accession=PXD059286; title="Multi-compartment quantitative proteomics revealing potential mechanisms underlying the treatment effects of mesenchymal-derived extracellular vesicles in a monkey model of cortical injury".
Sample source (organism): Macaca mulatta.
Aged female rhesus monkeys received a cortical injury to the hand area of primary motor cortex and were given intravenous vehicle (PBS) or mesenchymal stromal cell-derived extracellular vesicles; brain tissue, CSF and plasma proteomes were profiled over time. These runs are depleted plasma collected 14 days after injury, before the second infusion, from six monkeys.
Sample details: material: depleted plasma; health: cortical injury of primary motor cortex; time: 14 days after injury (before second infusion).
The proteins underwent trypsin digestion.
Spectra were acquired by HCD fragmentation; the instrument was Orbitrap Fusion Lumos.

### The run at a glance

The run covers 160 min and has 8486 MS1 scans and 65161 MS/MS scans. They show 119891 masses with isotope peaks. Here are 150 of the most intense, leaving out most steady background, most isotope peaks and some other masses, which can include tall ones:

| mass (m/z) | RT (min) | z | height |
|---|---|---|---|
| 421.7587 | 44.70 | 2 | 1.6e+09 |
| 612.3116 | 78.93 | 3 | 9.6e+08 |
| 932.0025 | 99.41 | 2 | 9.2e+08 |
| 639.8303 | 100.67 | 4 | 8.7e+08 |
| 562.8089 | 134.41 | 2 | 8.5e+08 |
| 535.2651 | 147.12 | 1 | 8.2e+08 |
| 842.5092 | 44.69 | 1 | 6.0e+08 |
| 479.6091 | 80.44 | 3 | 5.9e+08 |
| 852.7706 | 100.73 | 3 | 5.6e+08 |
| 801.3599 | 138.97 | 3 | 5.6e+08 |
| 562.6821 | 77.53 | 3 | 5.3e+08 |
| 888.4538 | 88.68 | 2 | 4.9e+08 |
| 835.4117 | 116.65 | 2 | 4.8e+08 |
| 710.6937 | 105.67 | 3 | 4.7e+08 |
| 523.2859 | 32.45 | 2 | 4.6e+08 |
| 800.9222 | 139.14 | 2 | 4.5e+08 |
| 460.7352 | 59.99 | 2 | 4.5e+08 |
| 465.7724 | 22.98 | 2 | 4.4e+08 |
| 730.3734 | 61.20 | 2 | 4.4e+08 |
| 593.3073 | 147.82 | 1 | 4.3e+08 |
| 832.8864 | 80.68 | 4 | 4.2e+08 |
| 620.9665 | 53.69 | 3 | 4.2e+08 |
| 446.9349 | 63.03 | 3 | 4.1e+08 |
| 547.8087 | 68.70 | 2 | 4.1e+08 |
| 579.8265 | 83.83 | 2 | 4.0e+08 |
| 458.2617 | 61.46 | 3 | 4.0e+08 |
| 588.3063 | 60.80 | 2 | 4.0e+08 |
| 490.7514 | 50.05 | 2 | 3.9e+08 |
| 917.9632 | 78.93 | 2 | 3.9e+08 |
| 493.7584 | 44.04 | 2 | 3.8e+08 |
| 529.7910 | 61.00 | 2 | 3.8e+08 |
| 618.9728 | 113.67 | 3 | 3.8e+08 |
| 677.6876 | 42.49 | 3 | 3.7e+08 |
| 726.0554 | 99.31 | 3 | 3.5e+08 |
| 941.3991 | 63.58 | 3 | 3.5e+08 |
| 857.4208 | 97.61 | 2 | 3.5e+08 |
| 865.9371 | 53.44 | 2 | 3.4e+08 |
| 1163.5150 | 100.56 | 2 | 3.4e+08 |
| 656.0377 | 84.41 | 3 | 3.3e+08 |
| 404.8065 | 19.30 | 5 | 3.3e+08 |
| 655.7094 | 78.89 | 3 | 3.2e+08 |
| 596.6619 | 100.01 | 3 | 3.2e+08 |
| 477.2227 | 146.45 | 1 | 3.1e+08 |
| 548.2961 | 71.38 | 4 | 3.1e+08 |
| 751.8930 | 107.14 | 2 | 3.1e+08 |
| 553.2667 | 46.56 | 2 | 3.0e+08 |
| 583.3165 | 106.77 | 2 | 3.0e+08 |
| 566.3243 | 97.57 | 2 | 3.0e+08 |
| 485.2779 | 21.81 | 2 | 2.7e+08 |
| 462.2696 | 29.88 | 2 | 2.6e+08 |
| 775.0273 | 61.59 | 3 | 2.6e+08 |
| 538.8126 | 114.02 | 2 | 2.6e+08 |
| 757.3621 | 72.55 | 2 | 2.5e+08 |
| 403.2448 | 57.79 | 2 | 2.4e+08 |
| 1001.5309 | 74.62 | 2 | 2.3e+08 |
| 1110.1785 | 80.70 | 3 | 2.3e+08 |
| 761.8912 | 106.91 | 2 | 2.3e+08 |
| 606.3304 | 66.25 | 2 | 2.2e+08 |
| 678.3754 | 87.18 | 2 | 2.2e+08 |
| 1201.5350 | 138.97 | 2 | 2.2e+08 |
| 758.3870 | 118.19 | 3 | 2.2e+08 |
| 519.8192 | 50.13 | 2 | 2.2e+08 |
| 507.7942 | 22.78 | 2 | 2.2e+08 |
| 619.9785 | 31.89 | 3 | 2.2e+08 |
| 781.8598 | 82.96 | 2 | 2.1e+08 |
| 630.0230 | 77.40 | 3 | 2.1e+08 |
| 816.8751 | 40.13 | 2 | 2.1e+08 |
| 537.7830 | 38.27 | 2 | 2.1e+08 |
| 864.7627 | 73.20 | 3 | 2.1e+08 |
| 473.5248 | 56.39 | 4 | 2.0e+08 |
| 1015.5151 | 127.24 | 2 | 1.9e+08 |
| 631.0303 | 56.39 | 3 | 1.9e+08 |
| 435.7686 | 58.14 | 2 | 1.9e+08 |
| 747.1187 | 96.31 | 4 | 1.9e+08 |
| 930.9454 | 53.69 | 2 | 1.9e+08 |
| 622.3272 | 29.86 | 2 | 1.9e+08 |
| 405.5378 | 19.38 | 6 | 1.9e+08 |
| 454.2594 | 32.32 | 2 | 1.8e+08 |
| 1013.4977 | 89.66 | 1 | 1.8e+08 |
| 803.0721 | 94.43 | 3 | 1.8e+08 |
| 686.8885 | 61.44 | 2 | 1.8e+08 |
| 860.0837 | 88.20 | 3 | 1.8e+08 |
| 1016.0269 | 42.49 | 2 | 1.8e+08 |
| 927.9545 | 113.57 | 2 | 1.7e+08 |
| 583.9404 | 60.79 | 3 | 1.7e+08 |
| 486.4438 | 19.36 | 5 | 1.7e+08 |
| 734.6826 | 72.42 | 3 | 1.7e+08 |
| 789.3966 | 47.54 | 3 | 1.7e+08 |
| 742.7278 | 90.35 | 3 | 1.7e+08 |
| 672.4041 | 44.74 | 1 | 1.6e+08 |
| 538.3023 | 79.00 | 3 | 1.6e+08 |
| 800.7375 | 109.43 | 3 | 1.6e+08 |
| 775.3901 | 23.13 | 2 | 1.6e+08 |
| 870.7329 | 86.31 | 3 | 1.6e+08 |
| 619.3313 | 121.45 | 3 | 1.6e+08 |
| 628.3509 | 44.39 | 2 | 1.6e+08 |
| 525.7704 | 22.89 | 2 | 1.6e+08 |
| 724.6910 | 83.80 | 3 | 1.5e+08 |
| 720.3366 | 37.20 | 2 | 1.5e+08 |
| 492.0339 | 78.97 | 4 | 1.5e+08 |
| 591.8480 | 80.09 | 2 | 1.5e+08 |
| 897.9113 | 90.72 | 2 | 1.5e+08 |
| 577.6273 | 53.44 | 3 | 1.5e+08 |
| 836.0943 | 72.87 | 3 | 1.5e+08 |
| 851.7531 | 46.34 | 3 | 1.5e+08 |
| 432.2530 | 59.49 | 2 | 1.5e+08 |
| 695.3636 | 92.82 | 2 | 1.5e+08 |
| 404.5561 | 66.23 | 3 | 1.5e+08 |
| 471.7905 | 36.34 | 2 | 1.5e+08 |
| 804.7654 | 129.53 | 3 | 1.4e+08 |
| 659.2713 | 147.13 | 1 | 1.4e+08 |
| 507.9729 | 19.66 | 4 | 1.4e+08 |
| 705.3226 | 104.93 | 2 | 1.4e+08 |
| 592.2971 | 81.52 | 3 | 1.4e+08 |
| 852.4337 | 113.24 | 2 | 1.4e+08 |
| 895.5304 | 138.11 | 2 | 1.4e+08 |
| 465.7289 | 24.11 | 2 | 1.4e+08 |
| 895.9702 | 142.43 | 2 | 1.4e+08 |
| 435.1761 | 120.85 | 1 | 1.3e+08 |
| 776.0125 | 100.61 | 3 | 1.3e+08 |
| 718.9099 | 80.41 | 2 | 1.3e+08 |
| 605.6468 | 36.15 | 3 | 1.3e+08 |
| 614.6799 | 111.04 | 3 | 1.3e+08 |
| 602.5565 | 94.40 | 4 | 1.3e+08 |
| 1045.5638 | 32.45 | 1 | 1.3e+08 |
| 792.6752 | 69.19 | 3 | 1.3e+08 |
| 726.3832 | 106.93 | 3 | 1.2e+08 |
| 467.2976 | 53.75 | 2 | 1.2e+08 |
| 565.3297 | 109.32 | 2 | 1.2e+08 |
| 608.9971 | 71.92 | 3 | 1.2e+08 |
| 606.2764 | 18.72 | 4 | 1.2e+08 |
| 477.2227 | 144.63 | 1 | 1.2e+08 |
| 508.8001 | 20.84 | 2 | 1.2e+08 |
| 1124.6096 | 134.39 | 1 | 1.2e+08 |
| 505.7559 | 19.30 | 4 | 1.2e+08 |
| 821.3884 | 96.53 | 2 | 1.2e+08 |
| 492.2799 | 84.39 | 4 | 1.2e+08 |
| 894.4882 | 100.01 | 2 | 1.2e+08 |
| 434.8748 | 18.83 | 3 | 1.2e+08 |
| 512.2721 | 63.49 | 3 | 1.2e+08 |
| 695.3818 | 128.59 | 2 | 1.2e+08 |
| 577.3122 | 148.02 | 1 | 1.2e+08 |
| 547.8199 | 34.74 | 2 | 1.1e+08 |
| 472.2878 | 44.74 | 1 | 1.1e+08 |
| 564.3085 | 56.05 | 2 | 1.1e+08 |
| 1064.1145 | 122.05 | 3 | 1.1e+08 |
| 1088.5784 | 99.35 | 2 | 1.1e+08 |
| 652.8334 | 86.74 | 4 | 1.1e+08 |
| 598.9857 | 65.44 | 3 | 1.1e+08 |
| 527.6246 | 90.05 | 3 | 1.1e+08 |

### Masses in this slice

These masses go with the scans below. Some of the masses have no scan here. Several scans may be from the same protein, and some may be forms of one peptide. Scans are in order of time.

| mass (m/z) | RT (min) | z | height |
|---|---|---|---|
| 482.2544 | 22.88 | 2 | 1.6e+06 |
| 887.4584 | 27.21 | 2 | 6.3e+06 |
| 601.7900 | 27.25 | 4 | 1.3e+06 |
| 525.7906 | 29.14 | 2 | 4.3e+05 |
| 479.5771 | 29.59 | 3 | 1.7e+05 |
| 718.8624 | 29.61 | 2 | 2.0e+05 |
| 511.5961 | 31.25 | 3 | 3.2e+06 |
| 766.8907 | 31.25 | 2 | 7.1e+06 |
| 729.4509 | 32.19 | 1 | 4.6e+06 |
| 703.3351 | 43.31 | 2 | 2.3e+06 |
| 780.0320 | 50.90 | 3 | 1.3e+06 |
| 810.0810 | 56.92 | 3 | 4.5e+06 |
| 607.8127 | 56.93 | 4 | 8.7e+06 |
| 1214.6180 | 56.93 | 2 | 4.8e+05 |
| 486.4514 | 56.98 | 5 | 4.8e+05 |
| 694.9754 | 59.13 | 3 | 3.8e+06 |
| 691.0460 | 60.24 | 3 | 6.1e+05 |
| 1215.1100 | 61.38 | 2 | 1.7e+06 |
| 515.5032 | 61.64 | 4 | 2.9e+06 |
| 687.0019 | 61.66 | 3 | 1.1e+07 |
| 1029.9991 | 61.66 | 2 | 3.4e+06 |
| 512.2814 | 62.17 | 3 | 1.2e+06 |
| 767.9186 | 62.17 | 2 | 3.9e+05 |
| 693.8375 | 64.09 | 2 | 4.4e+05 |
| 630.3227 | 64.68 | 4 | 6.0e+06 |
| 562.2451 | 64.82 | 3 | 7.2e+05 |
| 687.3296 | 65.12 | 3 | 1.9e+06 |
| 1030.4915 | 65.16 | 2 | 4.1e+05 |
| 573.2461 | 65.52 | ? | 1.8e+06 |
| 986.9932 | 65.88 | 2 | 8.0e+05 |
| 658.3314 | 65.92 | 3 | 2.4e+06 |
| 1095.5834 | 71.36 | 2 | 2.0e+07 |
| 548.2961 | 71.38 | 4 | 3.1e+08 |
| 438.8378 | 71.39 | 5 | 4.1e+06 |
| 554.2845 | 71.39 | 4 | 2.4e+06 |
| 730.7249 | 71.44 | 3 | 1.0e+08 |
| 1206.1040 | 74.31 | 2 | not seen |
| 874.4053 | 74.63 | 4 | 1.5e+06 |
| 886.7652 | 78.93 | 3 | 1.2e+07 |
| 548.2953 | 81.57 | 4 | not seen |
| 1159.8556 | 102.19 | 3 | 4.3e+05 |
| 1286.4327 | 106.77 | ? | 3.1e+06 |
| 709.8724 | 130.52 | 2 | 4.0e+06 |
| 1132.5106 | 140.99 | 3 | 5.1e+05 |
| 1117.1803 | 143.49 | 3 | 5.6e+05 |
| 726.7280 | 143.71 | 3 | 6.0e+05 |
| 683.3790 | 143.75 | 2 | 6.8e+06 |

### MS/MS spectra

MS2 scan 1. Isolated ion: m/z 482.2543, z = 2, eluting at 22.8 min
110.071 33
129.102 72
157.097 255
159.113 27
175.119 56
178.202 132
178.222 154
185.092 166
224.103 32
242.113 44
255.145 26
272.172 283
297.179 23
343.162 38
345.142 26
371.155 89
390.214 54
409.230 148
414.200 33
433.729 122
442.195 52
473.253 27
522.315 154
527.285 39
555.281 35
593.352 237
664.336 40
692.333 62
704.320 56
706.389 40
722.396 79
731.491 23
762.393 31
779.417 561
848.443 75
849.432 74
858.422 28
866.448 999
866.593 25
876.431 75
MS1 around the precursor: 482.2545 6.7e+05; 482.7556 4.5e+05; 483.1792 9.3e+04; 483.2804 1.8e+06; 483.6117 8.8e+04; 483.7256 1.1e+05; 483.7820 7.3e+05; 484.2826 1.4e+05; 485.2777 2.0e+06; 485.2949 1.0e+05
Matched peaks: 866.448 (y8), 779.417 (y7), 272.172 (y2), 157.097 (a2), 593.352 (y5), 185.092 (b2), 522.315 (y4), 409.230 (y3), 433.729 (y8(2+)), 371.155 (b4), 722.396 (y6), 848.443 (y8-18), 692.333 (b7), 175.119 (y1), 390.214 (y7(2+)), 442.195 (b5), 242.113 (b3), 527.285 (a6), 343.162 (a4), 555.281 (b6), 110.071 (H immonium), 414.200 (a5), 224.103 (b3-18), 762.393 (y7-17), 473.253 (p-18(2+)), 255.145 (y2-17), 345.142 (int SGEA), 297.179 (y5(2+))
Suggested sequence: PSGEALHPR
Estimated probability: 99%

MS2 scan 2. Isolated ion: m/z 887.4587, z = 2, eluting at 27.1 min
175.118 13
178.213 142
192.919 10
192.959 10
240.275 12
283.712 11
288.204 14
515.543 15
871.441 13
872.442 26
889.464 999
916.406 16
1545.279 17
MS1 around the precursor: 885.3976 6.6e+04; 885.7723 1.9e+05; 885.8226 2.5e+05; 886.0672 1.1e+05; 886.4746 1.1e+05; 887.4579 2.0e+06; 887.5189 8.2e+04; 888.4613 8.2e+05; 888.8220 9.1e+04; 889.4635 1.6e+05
Matched peaks: 889.464 (y7), 872.442 (y7-17), 288.204 (y2), 871.441 (y7-18), 175.118 (y1)
Suggested sequence: SM[Oxidation]LAGLAQPDRGLC[Carbamidomethyl]LR
Estimated probability: 60%
Runners-up: something else (40%)

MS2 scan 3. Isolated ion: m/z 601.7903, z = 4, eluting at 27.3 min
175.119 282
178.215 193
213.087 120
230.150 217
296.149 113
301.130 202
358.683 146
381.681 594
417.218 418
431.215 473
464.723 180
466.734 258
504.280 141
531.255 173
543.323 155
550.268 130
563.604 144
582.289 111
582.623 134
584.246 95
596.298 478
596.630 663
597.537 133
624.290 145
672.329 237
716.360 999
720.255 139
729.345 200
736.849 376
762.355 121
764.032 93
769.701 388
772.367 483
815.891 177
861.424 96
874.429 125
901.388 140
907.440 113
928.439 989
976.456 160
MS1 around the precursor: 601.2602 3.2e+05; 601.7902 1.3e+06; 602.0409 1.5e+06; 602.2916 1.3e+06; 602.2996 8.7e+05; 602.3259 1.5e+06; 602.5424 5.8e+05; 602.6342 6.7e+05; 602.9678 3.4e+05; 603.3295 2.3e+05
Matched peaks: 928.439 (b10), 772.367 (b17(2+)), 431.215 (y7(2+)), 736.849 (b16(2+)), 175.119 (y1), 466.734 (y8(2+)), 464.723 (b10(2+)), 597.537 (p-17(4+)), 861.424 (y7)
Suggested sequence: SGRGLDGAVDMGAR[Deamidated]GAAAC[Carbamidomethyl]DLVQR
Estimated probability: 40%
Runners-up: something else (60%)

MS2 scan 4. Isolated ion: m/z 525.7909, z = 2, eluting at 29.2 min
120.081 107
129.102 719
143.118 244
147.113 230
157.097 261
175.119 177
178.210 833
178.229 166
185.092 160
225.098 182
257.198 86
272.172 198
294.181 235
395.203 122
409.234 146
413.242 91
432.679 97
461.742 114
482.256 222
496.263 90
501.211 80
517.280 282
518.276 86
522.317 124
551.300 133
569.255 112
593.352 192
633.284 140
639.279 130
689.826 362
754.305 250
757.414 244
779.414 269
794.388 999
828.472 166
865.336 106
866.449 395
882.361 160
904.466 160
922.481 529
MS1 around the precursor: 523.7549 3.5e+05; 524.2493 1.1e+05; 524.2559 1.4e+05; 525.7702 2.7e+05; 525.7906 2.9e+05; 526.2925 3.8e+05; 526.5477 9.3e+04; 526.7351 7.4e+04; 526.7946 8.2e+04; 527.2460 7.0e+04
Matched peaks: 794.388 (y7), 129.102 (y1-18), 922.481 (y8), 517.280 (p-17(2+)), 294.181 (y2), 147.113 (y1), 904.466 (b8), 551.300 (y4), 461.742 (y8(2+)), 120.081 (F immonium), 257.198 (b2)
Suggested sequence: KKGADAWFK
Estimated probability: 98%
Probably mixed in: SPSGEALHPR (2+), giving 175.119 (y1), 185.092 (b2), 272.172 (y2), 409.234 (y3), 522.317 (y4), 593.352 (y5), 779.414 (y7), 866.449 (y8)

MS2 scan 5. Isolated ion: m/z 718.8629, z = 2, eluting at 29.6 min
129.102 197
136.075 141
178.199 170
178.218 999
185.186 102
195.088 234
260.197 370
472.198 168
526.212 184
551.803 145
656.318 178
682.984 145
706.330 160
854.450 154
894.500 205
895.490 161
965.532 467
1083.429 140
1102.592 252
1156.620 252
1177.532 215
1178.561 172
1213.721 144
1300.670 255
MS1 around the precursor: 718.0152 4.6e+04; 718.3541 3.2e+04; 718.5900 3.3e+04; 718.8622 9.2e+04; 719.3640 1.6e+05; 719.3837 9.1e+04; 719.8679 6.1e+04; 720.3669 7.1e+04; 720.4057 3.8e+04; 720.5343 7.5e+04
Matched peaks: 965.532 (y8), 260.197 (y2), 1102.592 (y9), 1177.532 (b10), 894.500 (y7), 129.102 (y1-18), 526.212 (b5-17), 656.318 (b6), 472.198 (b4), 551.803 (y9(2+)), 136.075 (Y immonium)
Suggested sequence: GNYHAIYKDDLK
Estimated probability: 90%

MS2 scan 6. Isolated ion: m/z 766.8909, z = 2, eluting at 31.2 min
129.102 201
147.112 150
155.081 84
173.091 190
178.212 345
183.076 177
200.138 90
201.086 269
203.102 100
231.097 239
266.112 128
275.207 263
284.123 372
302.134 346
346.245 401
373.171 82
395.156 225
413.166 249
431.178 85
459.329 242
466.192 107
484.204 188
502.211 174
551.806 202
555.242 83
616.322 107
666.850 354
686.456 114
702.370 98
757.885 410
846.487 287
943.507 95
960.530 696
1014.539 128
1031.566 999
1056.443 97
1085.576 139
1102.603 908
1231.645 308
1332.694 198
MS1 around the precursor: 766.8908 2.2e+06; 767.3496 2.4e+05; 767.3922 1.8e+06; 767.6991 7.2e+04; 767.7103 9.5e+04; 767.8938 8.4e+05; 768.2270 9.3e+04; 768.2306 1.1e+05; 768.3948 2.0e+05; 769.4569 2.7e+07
Matched peaks: 1031.566 (y9), 1102.603 (y10), 960.530 (y8), 757.885 (p-18(2+)), 346.245 (y3), 284.123 (b3-18), 666.850 (y12(2+)), 302.134 (b3), 1231.645 (y11), 846.487 (y7), 201.086 (b2), 275.207 (y2), 413.166 (b4-18), 459.329 (y4), 231.097 (int TE), 551.806 (y10(2+)), 129.102 (y1-18), 1332.694 (y12), 173.091 (a2), 484.204 (b5-18), 183.076 (b2-18), 502.211 (b5), 147.112 (y1), 1085.576 (y10-17), 1014.539 (y9-17), 686.456 (y6), 616.322 (y11(2+)), 203.102 (int TE-28), 702.370 (y13(2+)), 1056.443 (b10-18), 943.507 (y8-17), 200.138 (int AK), 431.178 (b4), 555.242 (b6-18), 373.171 (int ATEA)
Suggested sequence: EATEAANC[Carbamidomethyl]NLLAKK
Estimated probability: 99%

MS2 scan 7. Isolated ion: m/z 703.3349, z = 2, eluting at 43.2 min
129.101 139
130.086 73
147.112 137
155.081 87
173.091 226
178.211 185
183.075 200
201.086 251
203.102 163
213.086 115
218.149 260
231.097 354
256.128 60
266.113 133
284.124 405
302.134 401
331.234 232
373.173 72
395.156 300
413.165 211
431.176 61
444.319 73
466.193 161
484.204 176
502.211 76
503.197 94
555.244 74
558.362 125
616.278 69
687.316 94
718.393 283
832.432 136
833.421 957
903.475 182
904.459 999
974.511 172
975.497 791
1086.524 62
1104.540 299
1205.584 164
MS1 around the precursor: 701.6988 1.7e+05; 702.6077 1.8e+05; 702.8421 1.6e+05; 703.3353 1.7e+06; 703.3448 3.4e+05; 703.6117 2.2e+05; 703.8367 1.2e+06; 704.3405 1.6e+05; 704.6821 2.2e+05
Compared with scan 6, the neutral mass is about 127.11 Da lighter. Recurring here: scan 6's b2, b3, b4, b5 and y1. Shifted by that mass: scan 6's y8 to 833.421 (y7 here), y9 to 904.459 (y8 here), y10 to 975.497 (y9 here), y11 to 1104.540 (y10 here), y12 to 1205.584 (y11 here).
Matched peaks: 904.459 (y8), 833.421 (y7), 975.497 (y9), 284.124 (b3-18), 302.134 (b3), 231.097 (int TE), 1104.540 (y10), 718.393 (y6), 218.149 (y2), 201.086 (b2), 331.234 (y3), 173.091 (a2), 413.165 (b4-18), 183.075 (b2-18), 484.204 (b5-18), 1205.584 (y11), 203.102 (int TE-28), 129.101 (y1-18), 147.112 (y1), 558.362 (y5), 213.086 (int TE-18), 502.211 (b5), 555.244 (b6-18), 130.086 (y1-17), 444.319 (y4), 373.173 (int ATEA), 1086.524 (y10-18), 431.176 (b4)
Suggested sequence: EATEAAN[Deamidated]C[Carbamidomethyl]NLLAK
Estimated probability: 99%

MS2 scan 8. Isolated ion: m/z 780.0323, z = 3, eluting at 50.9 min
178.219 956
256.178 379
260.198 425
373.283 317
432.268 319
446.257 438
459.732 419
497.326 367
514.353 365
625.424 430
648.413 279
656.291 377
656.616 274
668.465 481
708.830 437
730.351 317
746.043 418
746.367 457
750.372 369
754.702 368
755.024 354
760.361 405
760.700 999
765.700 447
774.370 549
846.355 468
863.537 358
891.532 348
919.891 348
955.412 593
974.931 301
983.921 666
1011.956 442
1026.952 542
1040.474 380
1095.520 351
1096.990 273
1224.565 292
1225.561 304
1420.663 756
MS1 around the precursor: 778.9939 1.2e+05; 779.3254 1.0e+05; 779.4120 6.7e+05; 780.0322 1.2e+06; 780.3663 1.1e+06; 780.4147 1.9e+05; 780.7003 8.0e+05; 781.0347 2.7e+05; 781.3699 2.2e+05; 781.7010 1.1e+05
Matched peaks: none made
Suggested sequence: no peptide assigned

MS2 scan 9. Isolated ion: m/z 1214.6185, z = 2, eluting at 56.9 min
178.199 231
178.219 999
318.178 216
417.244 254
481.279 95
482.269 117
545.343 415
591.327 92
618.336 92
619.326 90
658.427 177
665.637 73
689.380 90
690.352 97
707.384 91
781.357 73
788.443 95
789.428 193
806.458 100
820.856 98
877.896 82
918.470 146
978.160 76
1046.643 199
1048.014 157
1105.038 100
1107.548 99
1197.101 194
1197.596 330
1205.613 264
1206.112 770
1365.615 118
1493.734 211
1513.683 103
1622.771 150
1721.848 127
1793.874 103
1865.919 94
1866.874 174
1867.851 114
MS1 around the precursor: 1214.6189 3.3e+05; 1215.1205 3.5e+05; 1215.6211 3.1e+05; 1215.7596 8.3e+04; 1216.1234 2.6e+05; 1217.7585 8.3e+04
Matched peaks: 1206.112 (p-17(2+)), 545.343 (y5), 1205.613 (p-18(2+)), 417.244 (y4), 318.178 (y3), 1493.734 (y13), 1046.643 (y9), 789.428 (b7-17), 658.427 (y6), 1866.874 (b16-17), 1622.771 (y14), 918.470 (b8-17), 1721.848 (y15), 482.269 (b4-17), 806.458 (b7), 1107.548 (b10), 820.856 (b14-17(2+)), 690.352 (b6-17), 788.443 (b7-18), 481.279 (b4-18), 1865.919 (b16-18), 618.336 (b5-18), 707.384 (b6), 619.326 (b5-17), 689.380 (b6-18)
Suggested sequence: QLKEHAVEGDC[Carbamidomethyl]DFQLLKVNGK
Estimated probability: 90%

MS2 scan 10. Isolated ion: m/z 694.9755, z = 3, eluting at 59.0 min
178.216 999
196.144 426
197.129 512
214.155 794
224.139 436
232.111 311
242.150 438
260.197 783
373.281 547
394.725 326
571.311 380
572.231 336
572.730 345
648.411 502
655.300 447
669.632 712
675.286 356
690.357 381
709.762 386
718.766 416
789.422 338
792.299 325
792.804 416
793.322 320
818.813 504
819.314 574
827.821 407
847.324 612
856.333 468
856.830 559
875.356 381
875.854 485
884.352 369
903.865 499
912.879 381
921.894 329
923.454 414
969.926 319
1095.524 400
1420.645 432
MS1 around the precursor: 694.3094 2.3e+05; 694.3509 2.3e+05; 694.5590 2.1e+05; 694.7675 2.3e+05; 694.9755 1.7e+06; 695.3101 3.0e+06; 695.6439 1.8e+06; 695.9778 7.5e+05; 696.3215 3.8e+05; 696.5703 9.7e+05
Matched peaks: 214.155 (a2), 260.197 (y2), 847.324 (b14-17(2+)), 373.281 (y3), 648.411 (y5), 903.865 (b15-17(2+)), 242.150 (b2), 224.139 (b2-18), 792.804 (y13(2+)), 923.454 (y7), 1095.524 (y9), 912.879 (y15-17(2+)), 690.357 (b6-17), 789.422 (b7-17), 394.725 (b7-18(2+))
Suggested sequence: QLKEHAVEGDC[Carbamidomethyl]DFQLLK with an iron(III) ion in place of three protons (+52.911 Da) (unlocalised)
Estimated probability: 40%
Runners-up: something else (60%)

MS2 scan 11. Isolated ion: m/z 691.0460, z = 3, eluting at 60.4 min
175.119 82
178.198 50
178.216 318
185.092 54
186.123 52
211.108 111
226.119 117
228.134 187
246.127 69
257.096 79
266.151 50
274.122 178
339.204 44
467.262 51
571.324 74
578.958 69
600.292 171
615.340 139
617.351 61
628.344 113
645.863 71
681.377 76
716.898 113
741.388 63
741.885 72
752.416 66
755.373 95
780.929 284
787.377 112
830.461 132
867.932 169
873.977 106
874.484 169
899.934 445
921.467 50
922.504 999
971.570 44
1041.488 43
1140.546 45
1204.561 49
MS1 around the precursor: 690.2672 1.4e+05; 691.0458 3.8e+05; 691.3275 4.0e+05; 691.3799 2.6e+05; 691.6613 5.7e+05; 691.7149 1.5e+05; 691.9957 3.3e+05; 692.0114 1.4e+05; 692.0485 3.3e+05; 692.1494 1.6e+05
Matched peaks: 922.504 (y19(2+)), 780.929 (y16(2+)), 228.134 (b2), 874.484 (y18(2+) isotope), 615.340 (y19(3+)), 830.461 (y17(2+)), 226.119 (int QP), 716.898 (y14(2+)), 211.108 (b2-17), 873.977 (y18(2+)), 175.119 (y1), 681.377 (y13(2+)), 645.863 (y12(2+)), 752.416 (y15(2+)), 617.351 (y11(2+)), 185.092 (int PS), 921.467 (y8-17)
Suggested sequence: VQPSVGAAAGPVVPPC[Carbamidomethyl]PGRVR
Estimated probability: 99%

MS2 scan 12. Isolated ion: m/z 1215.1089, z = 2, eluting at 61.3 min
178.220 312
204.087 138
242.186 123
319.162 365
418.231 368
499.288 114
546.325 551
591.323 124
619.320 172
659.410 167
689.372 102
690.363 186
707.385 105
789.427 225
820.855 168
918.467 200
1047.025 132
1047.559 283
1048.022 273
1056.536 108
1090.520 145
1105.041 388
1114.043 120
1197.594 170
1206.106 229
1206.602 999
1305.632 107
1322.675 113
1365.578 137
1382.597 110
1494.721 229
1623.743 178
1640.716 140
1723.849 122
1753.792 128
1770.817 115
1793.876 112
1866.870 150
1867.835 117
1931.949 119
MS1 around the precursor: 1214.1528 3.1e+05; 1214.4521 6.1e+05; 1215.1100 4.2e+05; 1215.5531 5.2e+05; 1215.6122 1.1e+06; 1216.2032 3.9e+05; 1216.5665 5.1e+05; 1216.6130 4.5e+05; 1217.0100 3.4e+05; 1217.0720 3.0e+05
Compared with scan 9, this peptide measures about 0.98 Da heavier. The peaks in common include scan 9's b6. Shifted by that mass: that scan's y3 to 319.162, y4 to 418.231, y5 to 546.325, y6 to 659.410, y13 to 1494.721.
Matched peaks: 1206.602 (p-17(2+)), 546.325 (y5), 1105.041 (b19-17(2+)), 418.231 (y4), 319.162 (y3), 1206.106 (p-18(2+)), 1494.721 (y13), 789.427 (b7-17), 918.467 (b8-17), 690.363 (b6-17), 619.320 (b5-17), 820.855 (b14-17(2+)), 659.410 (y6), 1866.870 (b16-17), 1090.520 (b10-17), 1640.716 (b14-17), 1365.578 (b12-17), 1047.025 (b18-18(2+)), 1753.792 (b15-17), 242.186 (int LK), 1770.817 (b15), 499.288 (b4), 1322.675 (y11), 1793.876 (y16), 1382.597 (b12), 707.385 (b6), 689.372 (b6-18)
Suggested sequence: QLKEHAVEGDC[Carbamidomethyl]DFQLLKVN[Deamidated]GK
Estimated probability: 75%
Runners-up: something else (25%)

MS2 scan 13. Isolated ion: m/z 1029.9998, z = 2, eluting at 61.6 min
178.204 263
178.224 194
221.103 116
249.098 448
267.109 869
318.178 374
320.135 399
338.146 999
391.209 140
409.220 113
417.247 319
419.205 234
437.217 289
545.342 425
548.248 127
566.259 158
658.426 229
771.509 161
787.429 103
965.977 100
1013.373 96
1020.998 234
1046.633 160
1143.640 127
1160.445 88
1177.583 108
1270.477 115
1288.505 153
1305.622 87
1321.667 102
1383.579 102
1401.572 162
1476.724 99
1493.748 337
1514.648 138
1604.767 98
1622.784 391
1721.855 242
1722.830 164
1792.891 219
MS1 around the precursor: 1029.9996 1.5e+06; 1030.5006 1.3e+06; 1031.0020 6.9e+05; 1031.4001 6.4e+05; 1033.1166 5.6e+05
Against scan 9, this peptide measures about 369.24 Da lighter. Shared peaks include that scan's y3, y4, y5, y6, y9, y13, y14 and y15. Moved by the same mass: scan 9's b6 to 338.146 (b3 here), b7 to 437.217 (b4 here).
Matched peaks: 338.146 (b3), 267.109 (b2), 249.098 (b2-18), 545.342 (y5), 320.135 (b3-18), 1622.784 (y14), 318.178 (y3), 1493.748 (y13), 417.247 (y4), 437.217 (b4), 1721.855 (y15), 1020.998 (p-18(2+)), 419.205 (b4-18), 658.426 (y6), 1792.891 (y16), 1401.572 (b12), 771.509 (y7), 1046.633 (y9), 566.259 (b5), 1288.505 (b11), 1514.648 (b13), 1143.640 (y10-18), 548.248 (b5-18), 1270.477 (b11-18), 409.220 (a4), 1383.579 (b12-18), 1476.724 (y13-17), 1604.767 (y14-18), 1013.373 (b9), 1160.445 (b10)
Suggested sequence: EHAVEGDC[Carbamidomethyl]DFQLLKVNGK
Estimated probability: 99%

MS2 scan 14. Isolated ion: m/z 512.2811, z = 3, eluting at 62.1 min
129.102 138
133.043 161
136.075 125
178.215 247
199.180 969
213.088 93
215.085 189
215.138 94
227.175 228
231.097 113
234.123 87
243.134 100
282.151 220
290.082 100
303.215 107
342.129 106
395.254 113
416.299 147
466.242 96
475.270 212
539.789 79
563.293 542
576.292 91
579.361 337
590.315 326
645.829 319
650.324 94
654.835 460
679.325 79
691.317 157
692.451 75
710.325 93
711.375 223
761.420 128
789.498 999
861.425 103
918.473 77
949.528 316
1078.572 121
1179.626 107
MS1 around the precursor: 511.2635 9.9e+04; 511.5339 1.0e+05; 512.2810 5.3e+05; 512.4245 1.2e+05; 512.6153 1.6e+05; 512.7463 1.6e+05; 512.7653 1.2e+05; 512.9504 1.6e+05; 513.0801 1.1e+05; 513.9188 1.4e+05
Matched peaks: 789.498 (y6), 199.180 (a2), 654.835 (y10(2+)), 579.361 (y4), 590.315 (y9(2+)), 645.829 (y10-18(2+)), 949.528 (y7), 227.175 (b2), 711.375 (y11(2+)), 475.270 (y7(2+)), 133.043 (C(cam) immonium), 416.299 (y3), 129.102 (y1-18), 136.075 (Y immonium), 1078.572 (y8), 395.254 (y6(2+)), 231.097 (int ET), 303.215 (y2), 1179.626 (y9), 290.082 (int EC[Carbamidomethyl]), 243.134 (int LE), 215.138 (int LE-28), 213.088 (int ET-18), 539.789 (y8(2+)), 692.451 (y5)
Suggested sequence: LLETEC[Carbamidomethyl]PLYIRK
Estimated probability: 99%

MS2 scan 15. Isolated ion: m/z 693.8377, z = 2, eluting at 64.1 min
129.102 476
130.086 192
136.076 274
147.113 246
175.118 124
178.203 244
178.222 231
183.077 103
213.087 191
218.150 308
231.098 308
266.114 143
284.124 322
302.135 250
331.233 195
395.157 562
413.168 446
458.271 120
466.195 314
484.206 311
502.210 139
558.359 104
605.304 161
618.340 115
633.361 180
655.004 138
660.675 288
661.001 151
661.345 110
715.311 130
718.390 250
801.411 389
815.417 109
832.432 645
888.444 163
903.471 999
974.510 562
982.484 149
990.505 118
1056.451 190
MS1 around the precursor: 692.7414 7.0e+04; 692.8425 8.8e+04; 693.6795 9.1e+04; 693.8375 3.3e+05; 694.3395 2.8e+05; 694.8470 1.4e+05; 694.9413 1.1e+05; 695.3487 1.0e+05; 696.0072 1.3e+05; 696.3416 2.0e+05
Against scan 7, this peptide measures about 18.99 Da lighter. Shared peaks include scan 7's y1, y2, y3, y5 and y6.
Matched peaks: 903.471 (y8), 832.432 (y7), 395.157 (b4-18), 974.510 (y9), 129.102 (y1-18), 413.168 (b4), 284.124 (b3), 466.195 (b5-18), 484.206 (b5), 218.150 (y2), 231.098 (int TE), 302.135 (int ATE), 718.390 (y6), 147.113 (y1), 331.233 (y3), 130.086 (y1-17), 213.087 (int TE-18), 1056.451 (b10), 266.114 (b3-18), 502.210 (int NC[Carbamidomethyl]NL), 815.417 (y7-17), 558.359 (y5), 183.077 (b2)
Suggested sequence: [Glu->pyro-Glu]-EATEAANC[Carbamidomethyl]NLLAK
Estimated probability: 70%
Runners-up: something else (30%)

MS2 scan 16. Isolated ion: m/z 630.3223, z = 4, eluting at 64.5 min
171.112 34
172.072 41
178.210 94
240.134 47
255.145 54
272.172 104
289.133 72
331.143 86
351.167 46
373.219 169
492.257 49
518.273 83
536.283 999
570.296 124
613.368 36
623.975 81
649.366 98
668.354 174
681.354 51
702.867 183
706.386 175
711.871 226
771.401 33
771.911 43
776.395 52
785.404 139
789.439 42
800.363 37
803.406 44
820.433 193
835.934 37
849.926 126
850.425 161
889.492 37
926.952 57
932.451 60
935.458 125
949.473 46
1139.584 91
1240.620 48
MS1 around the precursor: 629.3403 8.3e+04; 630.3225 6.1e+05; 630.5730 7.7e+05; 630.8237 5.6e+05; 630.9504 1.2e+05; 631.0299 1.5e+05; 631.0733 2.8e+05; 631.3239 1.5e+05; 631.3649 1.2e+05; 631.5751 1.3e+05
Matched peaks: 536.283 (y4), 711.871 (b13(2+)), 820.433 (y7), 702.867 (b13-18(2+)), 706.386 (y6), 668.354 (b12(2+)), 373.219 (y3), 850.425 (b15(2+) isotope), 785.404 (b14(2+)), 849.926 (b15(2+)), 935.458 (b17(2+)), 570.296 (b10(2+)), 272.172 (y2), 649.366 (y5), 1139.584 (b10), 331.143 (b3), 518.273 (y4-18), 623.975 (b17(3+)), 289.133 (int C[Carbamidomethyl]K), 926.952 (b17-17(2+)), 255.145 (y2-17), 776.395 (b14-18(2+)), 681.354 (int PVRC[Carbamidomethyl]PA), 949.473 (y8), 803.406 (y7-17), 172.072 (int NG), 171.112 (b2)
Suggested sequence: AVC[Carbamidomethyl]KPVRC[Carbamidomethyl]PAPVSFENGIYTPR
Estimated probability: 99%

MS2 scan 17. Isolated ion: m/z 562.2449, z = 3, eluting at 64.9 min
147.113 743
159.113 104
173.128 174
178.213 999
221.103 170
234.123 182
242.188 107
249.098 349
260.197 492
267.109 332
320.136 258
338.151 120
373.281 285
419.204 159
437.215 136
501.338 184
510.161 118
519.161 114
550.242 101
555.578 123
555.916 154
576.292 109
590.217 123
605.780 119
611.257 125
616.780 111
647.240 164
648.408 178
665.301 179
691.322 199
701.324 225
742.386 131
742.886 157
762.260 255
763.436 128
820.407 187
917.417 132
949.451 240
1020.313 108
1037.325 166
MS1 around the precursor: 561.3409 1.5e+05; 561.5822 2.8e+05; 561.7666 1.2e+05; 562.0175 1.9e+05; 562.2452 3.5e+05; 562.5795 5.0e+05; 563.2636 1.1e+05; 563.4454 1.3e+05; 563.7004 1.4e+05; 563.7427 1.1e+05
Against scan 13, this peptide measures about 374.27 Da lighter. Recurring here: that scan's b2, b3 and b4.
Matched peaks: 147.113 (y1), 260.197 (y2), 249.098 (b2-18), 267.109 (b2), 373.281 (y3), 320.136 (b3-18), 762.260 (b7), 501.338 (y4), 665.301 (y11-18(2+)), 648.408 (y5), 1037.325 (b9), 647.240 (b6), 419.204 (b4-18), 437.215 (b4), 763.436 (y6), 590.217 (b5), 338.151 (b3), 510.161 (b9-18(2+)), 519.161 (b9(2+)), 242.188 (y2-18)
Suggested sequence: EHAVEGDC[Carbamidomethyl]DFQLLK + an aluminium ion in place of three protons (+23.958 Da) (site open)
Estimated probability: 90%

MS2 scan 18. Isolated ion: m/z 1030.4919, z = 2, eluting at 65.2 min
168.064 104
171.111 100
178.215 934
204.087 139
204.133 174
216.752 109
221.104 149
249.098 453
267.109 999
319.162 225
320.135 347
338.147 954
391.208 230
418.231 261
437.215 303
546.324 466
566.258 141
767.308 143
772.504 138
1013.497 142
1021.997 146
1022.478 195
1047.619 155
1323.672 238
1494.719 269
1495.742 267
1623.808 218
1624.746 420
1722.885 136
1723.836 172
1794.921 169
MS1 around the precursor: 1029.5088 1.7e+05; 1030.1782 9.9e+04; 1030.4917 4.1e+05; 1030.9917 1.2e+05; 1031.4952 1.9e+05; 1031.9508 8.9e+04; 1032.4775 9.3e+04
Against scan 13, this peptide measures about 0.98 Da heavier. The peaks in common include scan 13's b2, b3, b4 and b5. Shifted by that mass: that scan's y3 to 319.162, y4 to 418.231, y5 to 546.324, y7 to 772.504, y9 to 1047.619.
Matched peaks: 267.109 (b2), 338.147 (b3), 546.324 (y5), 249.098 (b2-18), 1624.746 (b14-18), 320.135 (b3-18), 437.215 (b4), 1494.719 (y13), 418.231 (y4), 319.162 (y3), 204.133 (y2), 1723.836 (b15-18), 1047.619 (y9), 566.258 (b5), 772.504 (y7)
Suggested sequence: EHAVEGDC[Carbamidomethyl]DFQLLKVN[Deamidated]GK
Estimated probability: 98%

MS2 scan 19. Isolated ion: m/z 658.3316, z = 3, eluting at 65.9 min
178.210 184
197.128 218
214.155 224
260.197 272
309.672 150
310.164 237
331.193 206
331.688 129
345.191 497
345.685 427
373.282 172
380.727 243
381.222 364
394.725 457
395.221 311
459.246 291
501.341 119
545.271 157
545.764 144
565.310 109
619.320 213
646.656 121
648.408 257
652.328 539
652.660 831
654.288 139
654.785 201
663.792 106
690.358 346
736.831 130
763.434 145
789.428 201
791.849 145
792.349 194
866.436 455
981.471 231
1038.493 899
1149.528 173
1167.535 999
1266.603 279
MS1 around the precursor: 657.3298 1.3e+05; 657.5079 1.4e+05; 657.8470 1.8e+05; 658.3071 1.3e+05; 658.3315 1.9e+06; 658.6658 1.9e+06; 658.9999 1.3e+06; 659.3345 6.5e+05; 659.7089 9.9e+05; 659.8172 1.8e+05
Relative to scan 9, this peptide measures about 455.25 Da lighter. Shifted by that mass: that scan's y13 to 1038.493 (y9 here), y14 to 1167.535 (y10 here), y15 to 1266.603 (y11 here).
Matched peaks: 1167.535 (y10), 1038.493 (y9), 652.660 (p-17(3+)), 652.328 (p-18(3+)), 345.191 (b6-18(2+)), 394.725 (b7-18(2+)), 866.436 (y7), 345.685 (b6-17(2+)), 690.358 (b6-17), 459.246 (b8-18(2+)), 1266.603 (y11), 260.197 (y2), 648.408 (y5), 310.164 (b5-17(2+)), 981.471 (y8), 214.155 (a2), 619.320 (b5-17), 654.785 (b12-17(2+)), 789.428 (b7-17), 792.349 (b14-17(2+)), 1149.528 (y10-18), 373.282 (y3), 545.271 (b10-18(2+)), 309.672 (b5-18(2+)), 763.434 (y6), 791.849 (b14-18(2+)), 545.764 (b10-17(2+)), 654.288 (b12-18(2+)), 736.831 (b13(2+)), 501.341 (y4)
Suggested sequence: QLKEHAVEGDCDFQLLK
Estimated probability: 99%

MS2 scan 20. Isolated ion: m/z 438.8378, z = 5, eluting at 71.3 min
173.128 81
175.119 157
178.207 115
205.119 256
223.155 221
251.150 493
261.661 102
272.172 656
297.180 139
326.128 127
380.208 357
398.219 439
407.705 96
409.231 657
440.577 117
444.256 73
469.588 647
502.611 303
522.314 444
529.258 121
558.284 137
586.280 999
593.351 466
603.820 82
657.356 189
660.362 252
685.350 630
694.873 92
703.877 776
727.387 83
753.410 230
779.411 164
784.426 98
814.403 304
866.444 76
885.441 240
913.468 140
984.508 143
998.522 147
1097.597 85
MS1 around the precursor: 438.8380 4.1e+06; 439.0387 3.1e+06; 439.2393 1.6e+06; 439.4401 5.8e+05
Compared with scan 1, this peptide measures about 1226.66 Da heavier. Recurring here: scan 1's y1, y2, y3, y4, y5, y5(2+), y7 and y8.
Matched peaks: 586.280 (b5), 703.877 (y13(2+)), 409.231 (y3), 272.172 (y2), 469.588 (y13(3+)), 685.350 (b6), 251.150 (b2), 593.351 (y5), 522.314 (y4), 398.219 (b3), 380.208 (b3-18), 502.611 (y14(3+)), 205.119 (y3(2+)), 660.362 (y12(2+)), 753.410 (y14(2+)), 223.155 (a2), 657.356 (a6), 779.411 (y7), 175.119 (y1), 297.180 (y5(2+)), 558.284 (a5), 529.258 (b4), 440.577 (y12(3+)), 261.661 (y4(2+)), 694.873 (y13-18(2+)), 603.820 (y11(2+)), 866.444 (y8), 444.256 (int SLRS)
Suggested sequence: HLFMGVVSLRSPSGEALHPR
Estimated probability: 99%

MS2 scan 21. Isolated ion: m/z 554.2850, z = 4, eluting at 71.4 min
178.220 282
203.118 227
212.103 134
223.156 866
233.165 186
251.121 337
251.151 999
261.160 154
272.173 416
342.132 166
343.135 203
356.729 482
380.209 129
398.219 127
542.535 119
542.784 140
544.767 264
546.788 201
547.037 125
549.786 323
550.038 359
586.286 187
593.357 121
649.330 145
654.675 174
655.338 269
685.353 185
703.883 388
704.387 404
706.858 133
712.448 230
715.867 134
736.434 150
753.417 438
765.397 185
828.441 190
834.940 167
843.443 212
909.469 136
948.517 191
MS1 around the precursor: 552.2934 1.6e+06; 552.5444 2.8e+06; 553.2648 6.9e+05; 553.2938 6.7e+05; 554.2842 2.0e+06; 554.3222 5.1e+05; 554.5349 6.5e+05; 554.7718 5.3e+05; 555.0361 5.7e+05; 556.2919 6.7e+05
Matched peaks: 251.151 (b2), 223.156 (a2), 272.173 (y2), 550.038 (p-17(4+)), 549.786 (p-18(4+)), 655.338 (y18(3+)), 843.443 (y16(2+)), 586.286 (b5), 233.165 (int LF-28), 765.397 (y14(2+)), 685.353 (b6), 834.940 (y16-17(2+)), 261.160 (int LF), 715.867 (y13(2+)), 706.858 (y13-18(2+)), 380.209 (b3-18), 398.219 (b3), 593.357 (y5)
Suggested sequence: HLFMGVVSLRSPSGEALHPR, carrying an aluminium ion in place of three protons (+23.958 Da) at an undetermined site
Estimated probability: 40%
Runners-up: something else (60%)

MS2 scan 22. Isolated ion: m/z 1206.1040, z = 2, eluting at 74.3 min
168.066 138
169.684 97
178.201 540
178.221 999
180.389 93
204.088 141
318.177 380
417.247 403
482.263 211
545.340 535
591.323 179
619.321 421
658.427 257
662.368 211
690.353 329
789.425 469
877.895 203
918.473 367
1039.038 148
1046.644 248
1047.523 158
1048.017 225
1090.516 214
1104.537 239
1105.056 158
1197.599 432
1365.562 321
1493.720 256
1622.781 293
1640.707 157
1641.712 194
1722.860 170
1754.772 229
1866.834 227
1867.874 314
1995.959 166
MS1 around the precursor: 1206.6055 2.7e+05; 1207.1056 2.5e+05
Against scan 9, this peptide measures about 17.03 Da lighter. Shared peaks include that scan's y3, y4, y5, y6, y9, y13 and y14. Shifted by that mass: scan 9's b6 to 690.353, b7 to 789.425, b10 to 1090.516.
Matched peaks: 545.340 (y5), 789.425 (b7), 1197.599 (p-17(2+)), 619.321 (b5), 417.247 (y4), 318.177 (y3), 918.473 (b8), 690.353 (b6), 1365.562 (b12), 1622.781 (y14), 658.427 (y6), 1493.720 (y13), 1046.644 (y9), 1104.537 (b19(2+)), 1866.834 (b16), 1048.017 (b18(2+) isotope), 1090.516 (b10), 482.263 (b4), 1641.712 (b14 isotope), 591.323 (a5), 1047.523 (b18(2+)), 1640.707 (b14)
Suggested sequence: [Gln->pyro-Glu]-QLKEHAVEGDC[Carbamidomethyl]DFQLLKVNGK
Estimated probability: 99%

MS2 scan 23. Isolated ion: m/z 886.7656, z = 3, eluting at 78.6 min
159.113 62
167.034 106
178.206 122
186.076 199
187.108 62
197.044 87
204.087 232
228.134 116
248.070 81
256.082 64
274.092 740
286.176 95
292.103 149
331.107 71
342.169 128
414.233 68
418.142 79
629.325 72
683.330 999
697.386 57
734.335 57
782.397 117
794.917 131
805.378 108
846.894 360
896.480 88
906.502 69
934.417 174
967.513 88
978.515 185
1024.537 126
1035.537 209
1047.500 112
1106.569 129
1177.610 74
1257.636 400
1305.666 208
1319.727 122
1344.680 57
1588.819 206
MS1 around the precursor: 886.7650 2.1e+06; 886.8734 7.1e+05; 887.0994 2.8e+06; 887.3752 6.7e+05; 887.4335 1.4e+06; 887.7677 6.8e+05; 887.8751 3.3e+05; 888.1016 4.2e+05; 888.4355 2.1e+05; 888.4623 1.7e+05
Matched peaks: none made
Suggested sequence: unidentified

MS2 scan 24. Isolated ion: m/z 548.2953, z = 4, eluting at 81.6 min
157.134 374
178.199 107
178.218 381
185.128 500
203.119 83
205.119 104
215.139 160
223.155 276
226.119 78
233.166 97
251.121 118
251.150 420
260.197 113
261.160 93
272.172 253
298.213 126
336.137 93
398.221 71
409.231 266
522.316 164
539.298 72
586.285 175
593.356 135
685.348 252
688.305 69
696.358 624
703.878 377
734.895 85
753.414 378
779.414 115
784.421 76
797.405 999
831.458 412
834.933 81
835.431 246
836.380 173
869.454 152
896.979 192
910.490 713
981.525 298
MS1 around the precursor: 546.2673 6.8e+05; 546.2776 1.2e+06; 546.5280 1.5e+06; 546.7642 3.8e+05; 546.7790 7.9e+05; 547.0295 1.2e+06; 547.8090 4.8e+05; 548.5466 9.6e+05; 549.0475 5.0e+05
Same neutral mass as scan 20, in a different charge state, but 10 min later. Recurring here: scan 20's y2, y3, y3(2+), y4, y5, y7, y13(2+) and y14(2+).
Matched peaks: 185.128 (int AL), 251.150 (b2), 831.458 (y16(2+)), 753.414 (y14(2+)), 703.878 (y13(2+)), 157.134 (int AL-28), 223.155 (a2), 409.231 (y3), 272.172 (y2), 685.348 (b6), 896.979 (y17(2+)), 586.285 (b5), 522.316 (y4), 593.356 (y5), 779.414 (y7), 205.119 (y3(2+)), 233.166 (int LF-28), 336.137 (int FMG), 261.160 (int LF), 734.895 (b14(2+)), 834.933 (b16(2+)), 784.421 (b7), 398.221 (b3)
Suggested sequence: HLFMGVVSLRSPSGEALHPR
Estimated probability: 99%

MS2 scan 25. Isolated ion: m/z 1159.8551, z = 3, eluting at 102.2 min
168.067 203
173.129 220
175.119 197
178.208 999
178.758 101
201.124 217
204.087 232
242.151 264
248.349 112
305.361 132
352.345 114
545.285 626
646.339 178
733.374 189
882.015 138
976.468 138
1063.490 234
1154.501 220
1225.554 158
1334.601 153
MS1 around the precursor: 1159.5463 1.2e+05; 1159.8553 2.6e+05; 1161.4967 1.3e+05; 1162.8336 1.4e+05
Matched peaks: none made
Suggested sequence: no peptide assigned

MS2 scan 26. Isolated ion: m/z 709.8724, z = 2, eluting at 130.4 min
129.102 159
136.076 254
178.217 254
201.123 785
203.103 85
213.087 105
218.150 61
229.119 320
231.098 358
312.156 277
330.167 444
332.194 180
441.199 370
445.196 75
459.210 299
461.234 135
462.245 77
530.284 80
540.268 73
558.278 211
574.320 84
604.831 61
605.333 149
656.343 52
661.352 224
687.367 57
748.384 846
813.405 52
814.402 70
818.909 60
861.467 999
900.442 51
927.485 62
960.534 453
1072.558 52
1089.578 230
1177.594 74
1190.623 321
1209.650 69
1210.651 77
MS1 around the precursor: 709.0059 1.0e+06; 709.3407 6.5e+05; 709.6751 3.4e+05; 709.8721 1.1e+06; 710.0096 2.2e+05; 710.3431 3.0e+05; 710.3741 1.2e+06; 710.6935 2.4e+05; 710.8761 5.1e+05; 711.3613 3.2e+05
Matched peaks: 861.467 (y8), 748.384 (y7), 201.123 (a2), 960.534 (y9), 330.167 (b3), 441.199 (b4-18), 231.098 (int TE), 1190.623 (y11), 229.119 (b2), 459.210 (b4), 312.156 (b3-18), 1089.578 (y10), 661.352 (y6), 558.278 (b5), 332.194 (y3), 129.102 (y1-18), 461.234 (y4), 213.087 (int TE-18), 203.103 (int TE-28), 574.320 (y5), 530.284 (a5), 540.268 (b5-18), 218.150 (y2), 1072.558 (y10-17)
Suggested sequence: DITEVISSLENAK
Estimated probability: 99%

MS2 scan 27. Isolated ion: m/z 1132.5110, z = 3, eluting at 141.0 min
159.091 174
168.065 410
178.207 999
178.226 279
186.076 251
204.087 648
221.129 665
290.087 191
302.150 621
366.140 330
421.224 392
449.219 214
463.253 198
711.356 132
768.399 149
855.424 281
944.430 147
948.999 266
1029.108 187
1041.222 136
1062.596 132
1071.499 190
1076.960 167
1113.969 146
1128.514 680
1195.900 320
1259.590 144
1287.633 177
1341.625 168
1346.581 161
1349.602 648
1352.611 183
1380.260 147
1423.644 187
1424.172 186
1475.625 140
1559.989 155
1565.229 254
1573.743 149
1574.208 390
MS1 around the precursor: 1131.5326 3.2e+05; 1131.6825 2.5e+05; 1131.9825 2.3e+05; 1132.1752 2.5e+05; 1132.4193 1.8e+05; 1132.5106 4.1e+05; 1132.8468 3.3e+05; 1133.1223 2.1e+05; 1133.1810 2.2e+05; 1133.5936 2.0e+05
Matched peaks: none made
Suggested sequence: no reliable match

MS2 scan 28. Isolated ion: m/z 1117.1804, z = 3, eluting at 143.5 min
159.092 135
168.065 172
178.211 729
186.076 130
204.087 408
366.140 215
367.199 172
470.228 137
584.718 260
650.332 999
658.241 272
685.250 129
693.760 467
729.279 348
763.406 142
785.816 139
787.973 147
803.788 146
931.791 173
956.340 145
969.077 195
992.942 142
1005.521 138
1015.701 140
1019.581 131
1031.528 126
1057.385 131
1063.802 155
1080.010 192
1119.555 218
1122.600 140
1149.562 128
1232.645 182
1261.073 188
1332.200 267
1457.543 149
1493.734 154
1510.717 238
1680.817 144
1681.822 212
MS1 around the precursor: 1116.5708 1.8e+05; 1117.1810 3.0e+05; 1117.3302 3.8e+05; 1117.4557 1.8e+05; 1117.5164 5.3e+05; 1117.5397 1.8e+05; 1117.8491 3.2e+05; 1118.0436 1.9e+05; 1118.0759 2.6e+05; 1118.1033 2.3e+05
Matched peaks: 650.332 (y5), 1510.717 (y12), 1119.555 (y9), 1681.822 (y14 isotope), 1232.645 (y10), 367.199 (y3), 1493.734 (y12-17), 1457.543 (b13), 956.340 (b8), 1680.817 (y14), 763.406 (y6), 1005.521 (y8), 159.092 (W immonium), 1057.385 (b9)
Suggested sequence: QPNC[Carbamidomethyl]DDPETEEAALVAVDYINQNLPWGYK
Estimated probability: 90%

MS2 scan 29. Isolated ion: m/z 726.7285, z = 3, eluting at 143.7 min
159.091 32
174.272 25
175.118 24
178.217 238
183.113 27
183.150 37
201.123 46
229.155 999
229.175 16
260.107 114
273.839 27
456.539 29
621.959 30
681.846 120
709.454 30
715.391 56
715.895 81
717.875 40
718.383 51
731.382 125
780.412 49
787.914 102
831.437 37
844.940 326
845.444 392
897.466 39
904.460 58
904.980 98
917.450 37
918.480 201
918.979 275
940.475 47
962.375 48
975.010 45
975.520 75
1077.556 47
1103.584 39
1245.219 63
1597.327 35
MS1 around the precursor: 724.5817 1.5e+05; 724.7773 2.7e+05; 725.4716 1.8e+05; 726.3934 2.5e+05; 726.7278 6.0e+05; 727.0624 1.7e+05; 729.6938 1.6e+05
Matched peaks: 229.155 (y2), 845.444 (b14(2+) isotope), 844.940 (b14(2+)), 918.979 (b15(2+) isotope), 918.480 (b15(2+)), 731.382 (b12(2+)), 681.846 (b11(2+)), 260.107 (b2), 787.914 (b13(2+)), 975.520 (b16(2+) isotope), 940.475 (b7), 1077.556 (b8), 975.010 (b16(2+)), 159.091 (W immonium)
Suggested sequence: MQPWLRQHLGDVLNFLPL at M+1
Estimated probability: 99%

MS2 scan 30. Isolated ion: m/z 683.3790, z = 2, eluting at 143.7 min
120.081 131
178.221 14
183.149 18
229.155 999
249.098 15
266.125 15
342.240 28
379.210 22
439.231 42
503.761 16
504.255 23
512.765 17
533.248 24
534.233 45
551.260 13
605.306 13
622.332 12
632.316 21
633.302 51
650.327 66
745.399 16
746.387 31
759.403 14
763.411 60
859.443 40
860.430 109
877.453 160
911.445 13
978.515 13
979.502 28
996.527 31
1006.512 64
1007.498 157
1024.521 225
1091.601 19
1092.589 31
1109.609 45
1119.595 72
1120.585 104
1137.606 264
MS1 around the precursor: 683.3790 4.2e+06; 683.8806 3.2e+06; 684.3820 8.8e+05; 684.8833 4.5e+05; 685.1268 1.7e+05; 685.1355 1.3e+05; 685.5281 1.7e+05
Matched peaks: 229.155 (y2), 1137.606 (b10), 1024.521 (b9), 877.453 (b8), 1007.498 (b9-17), 120.081 (F immonium), 860.430 (b8-17), 1120.585 (b10-17), 1119.595 (b10-18), 650.327 (b6), 1006.512 (b9-18), 763.411 (b7), 633.302 (b6-17), 1109.609 (a10), 534.233 (b5-17), 439.231 (b8(2+)), 859.443 (b8-18), 996.527 (a9), 746.387 (b7-17), 342.240 (y3), 533.248 (b5-18), 504.255 (b9-17(2+)), 379.210 (b3), 632.316 (b6-18), 512.765 (b9(2+)), 745.399 (b7-18), 503.761 (b9-18(2+)), 249.098 (b2-17), 266.125 (b2), 551.260 (b5), 622.332 (a6)
Suggested sequence: QHLGDVLNFLPL
Estimated probability: 99%

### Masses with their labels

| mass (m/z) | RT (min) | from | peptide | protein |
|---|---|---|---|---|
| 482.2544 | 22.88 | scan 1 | PSGEALHPR | AHSG |
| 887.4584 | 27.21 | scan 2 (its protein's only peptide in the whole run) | SM[Oxidation]LAGLAQPDRGLC[Carbamidomethyl]LR (uncertain) | LONRF2, if the peptide is right (rests on one peptide) |
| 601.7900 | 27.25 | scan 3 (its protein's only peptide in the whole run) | SGRGLDGAVDMGAR[Deamidated]GAAAC[Carbamidomethyl]DLVQR (only a guess) | ALDH16A1, if the peptide is right (rests on one peptide) |
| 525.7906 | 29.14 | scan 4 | KKGADAWFK | S100A8 |
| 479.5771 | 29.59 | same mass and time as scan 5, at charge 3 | GNYHAIYKDDLK | S100A8 |
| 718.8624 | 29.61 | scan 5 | GNYHAIYKDDLK | S100A8 |
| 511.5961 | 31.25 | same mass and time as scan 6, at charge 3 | EATEAANC[Carbamidomethyl]NLLAKK | AHSG |
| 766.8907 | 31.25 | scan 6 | EATEAANC[Carbamidomethyl]NLLAKK | AHSG |
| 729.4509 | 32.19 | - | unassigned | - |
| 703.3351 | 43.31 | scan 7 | EATEAAN[Deamidated]C[Carbamidomethyl]NLLAK | AHSG |
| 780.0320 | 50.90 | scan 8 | unassigned | - |
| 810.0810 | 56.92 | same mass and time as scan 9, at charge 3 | QLKEHAVEGDC[Carbamidomethyl]DFQLLKVNGK | AHSG |
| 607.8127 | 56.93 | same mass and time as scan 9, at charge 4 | QLKEHAVEGDC[Carbamidomethyl]DFQLLKVNGK | AHSG |
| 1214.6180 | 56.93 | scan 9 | QLKEHAVEGDC[Carbamidomethyl]DFQLLKVNGK | AHSG |
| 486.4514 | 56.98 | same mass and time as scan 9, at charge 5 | QLKEHAVEGDC[Carbamidomethyl]DFQLLKVNGK | AHSG |
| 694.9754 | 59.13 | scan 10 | QLKEHAVEGDC[Carbamidomethyl]DFQLLK with an iron(III) ion in place of three protons (+52.911 Da); the site is not settled (only a guess) | AHSG, if the peptide is right |
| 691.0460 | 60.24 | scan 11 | VQPSVGAAAGPVVPPC[Carbamidomethyl]PGRVR | AHSG |
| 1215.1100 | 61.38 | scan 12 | QLKEHAVEGDC[Carbamidomethyl]DFQLLKVN[Deamidated]GK (uncertain) | AHSG, if the peptide is right |
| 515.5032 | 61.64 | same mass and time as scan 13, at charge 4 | EHAVEGDC[Carbamidomethyl]DFQLLKVNGK | AHSG |
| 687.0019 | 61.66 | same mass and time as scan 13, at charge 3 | EHAVEGDC[Carbamidomethyl]DFQLLKVNGK | AHSG |
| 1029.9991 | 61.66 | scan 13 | EHAVEGDC[Carbamidomethyl]DFQLLKVNGK | AHSG |
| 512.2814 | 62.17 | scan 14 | LLETEC[Carbamidomethyl]PLYIRK | S100A8 |
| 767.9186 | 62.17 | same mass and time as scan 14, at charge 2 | LLETEC[Carbamidomethyl]PLYIRK | S100A8 |
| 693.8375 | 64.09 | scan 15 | [Glu->pyro-Glu]-EATEAANC[Carbamidomethyl]NLLAK (uncertain) | AHSG, if the peptide is right |
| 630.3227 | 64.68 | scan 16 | AVC[Carbamidomethyl]KPVRC[Carbamidomethyl]PAPVSFENGIYTPR | Complement C2 (A0A8J8XKY4) |
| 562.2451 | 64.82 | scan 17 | EHAVEGDC[Carbamidomethyl]DFQLLK with an aluminium ion in place of three protons (+23.958 Da); the site is not settled | AHSG |
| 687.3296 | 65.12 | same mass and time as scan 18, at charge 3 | EHAVEGDC[Carbamidomethyl]DFQLLKVN[Deamidated]GK | AHSG |
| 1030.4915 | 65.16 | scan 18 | EHAVEGDC[Carbamidomethyl]DFQLLKVN[Deamidated]GK | AHSG |
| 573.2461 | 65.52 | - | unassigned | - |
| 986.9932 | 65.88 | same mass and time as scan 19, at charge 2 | QLKEHAVEGDCDFQLLK | AHSG |
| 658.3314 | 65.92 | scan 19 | QLKEHAVEGDCDFQLLK | AHSG |
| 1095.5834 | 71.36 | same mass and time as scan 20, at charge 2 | HLFMGVVSLRSPSGEALHPR | AHSG |
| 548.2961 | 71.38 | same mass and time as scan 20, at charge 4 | HLFMGVVSLRSPSGEALHPR | AHSG |
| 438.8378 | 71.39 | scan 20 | HLFMGVVSLRSPSGEALHPR | AHSG |
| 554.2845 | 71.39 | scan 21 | HLFMGVVSLRSPSGEALHPR, carrying an aluminium ion in place of three protons (+23.958 Da) at an undetermined site (only a guess) | AHSG, if the peptide is right |
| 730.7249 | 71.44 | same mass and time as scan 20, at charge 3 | HLFMGVVSLRSPSGEALHPR | AHSG |
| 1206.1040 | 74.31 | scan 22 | [Gln->pyro-Glu]-QLKEHAVEGDC[Carbamidomethyl]DFQLLKVNGK | AHSG |
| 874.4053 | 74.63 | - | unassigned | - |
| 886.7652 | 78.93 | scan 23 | unassigned | - |
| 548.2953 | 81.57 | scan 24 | HLFMGVVSLRSPSGEALHPR | AHSG |
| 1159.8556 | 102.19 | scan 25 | unassigned | - |
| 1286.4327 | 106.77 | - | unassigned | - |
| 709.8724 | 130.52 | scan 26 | DITEVISSLENAK | Complement C2 (A0A8J8XKY4) |
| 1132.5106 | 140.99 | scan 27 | unassigned | - |
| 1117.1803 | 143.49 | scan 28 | QPNC[Carbamidomethyl]DDPETEEAALVAVDYINQNLPWGYK | AHSG |
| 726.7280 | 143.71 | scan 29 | MQPWLRQHLGDVLNFLPL at M+1 | Complement C2 (A0A8J8XKY4) |
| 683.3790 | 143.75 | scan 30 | QHLGDVLNFLPL | Complement C2 (A0A8J8XKY4) |

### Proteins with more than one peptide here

- Scans 1, 6, 7, 9, 11, 13, 17, 18, 19, 20, 22, 24 and 28: 10 peptides of Alpha-2-HS-glycoprotein (AHSG, F6WRS6). These scans cover residues 29-57, 93-113, 201-214, 307-326 and 332-352 of its 356 residues. Scans 10, 12, 15 and 21 may belong here too.
- Scans 4, 5 and 14: 3 peptides of Protein S100 (S100A8, F6QJD8). These scans cover residues 24-35 and 37-56 of its 93 residues.
- Scans 16, 26, 29 and 30: 4 peptides of Complement C2 (EGK_14737, A0A8J8XKY4). These scans cover residues 82-103, 315-327 and 735-752 of its 752 residues.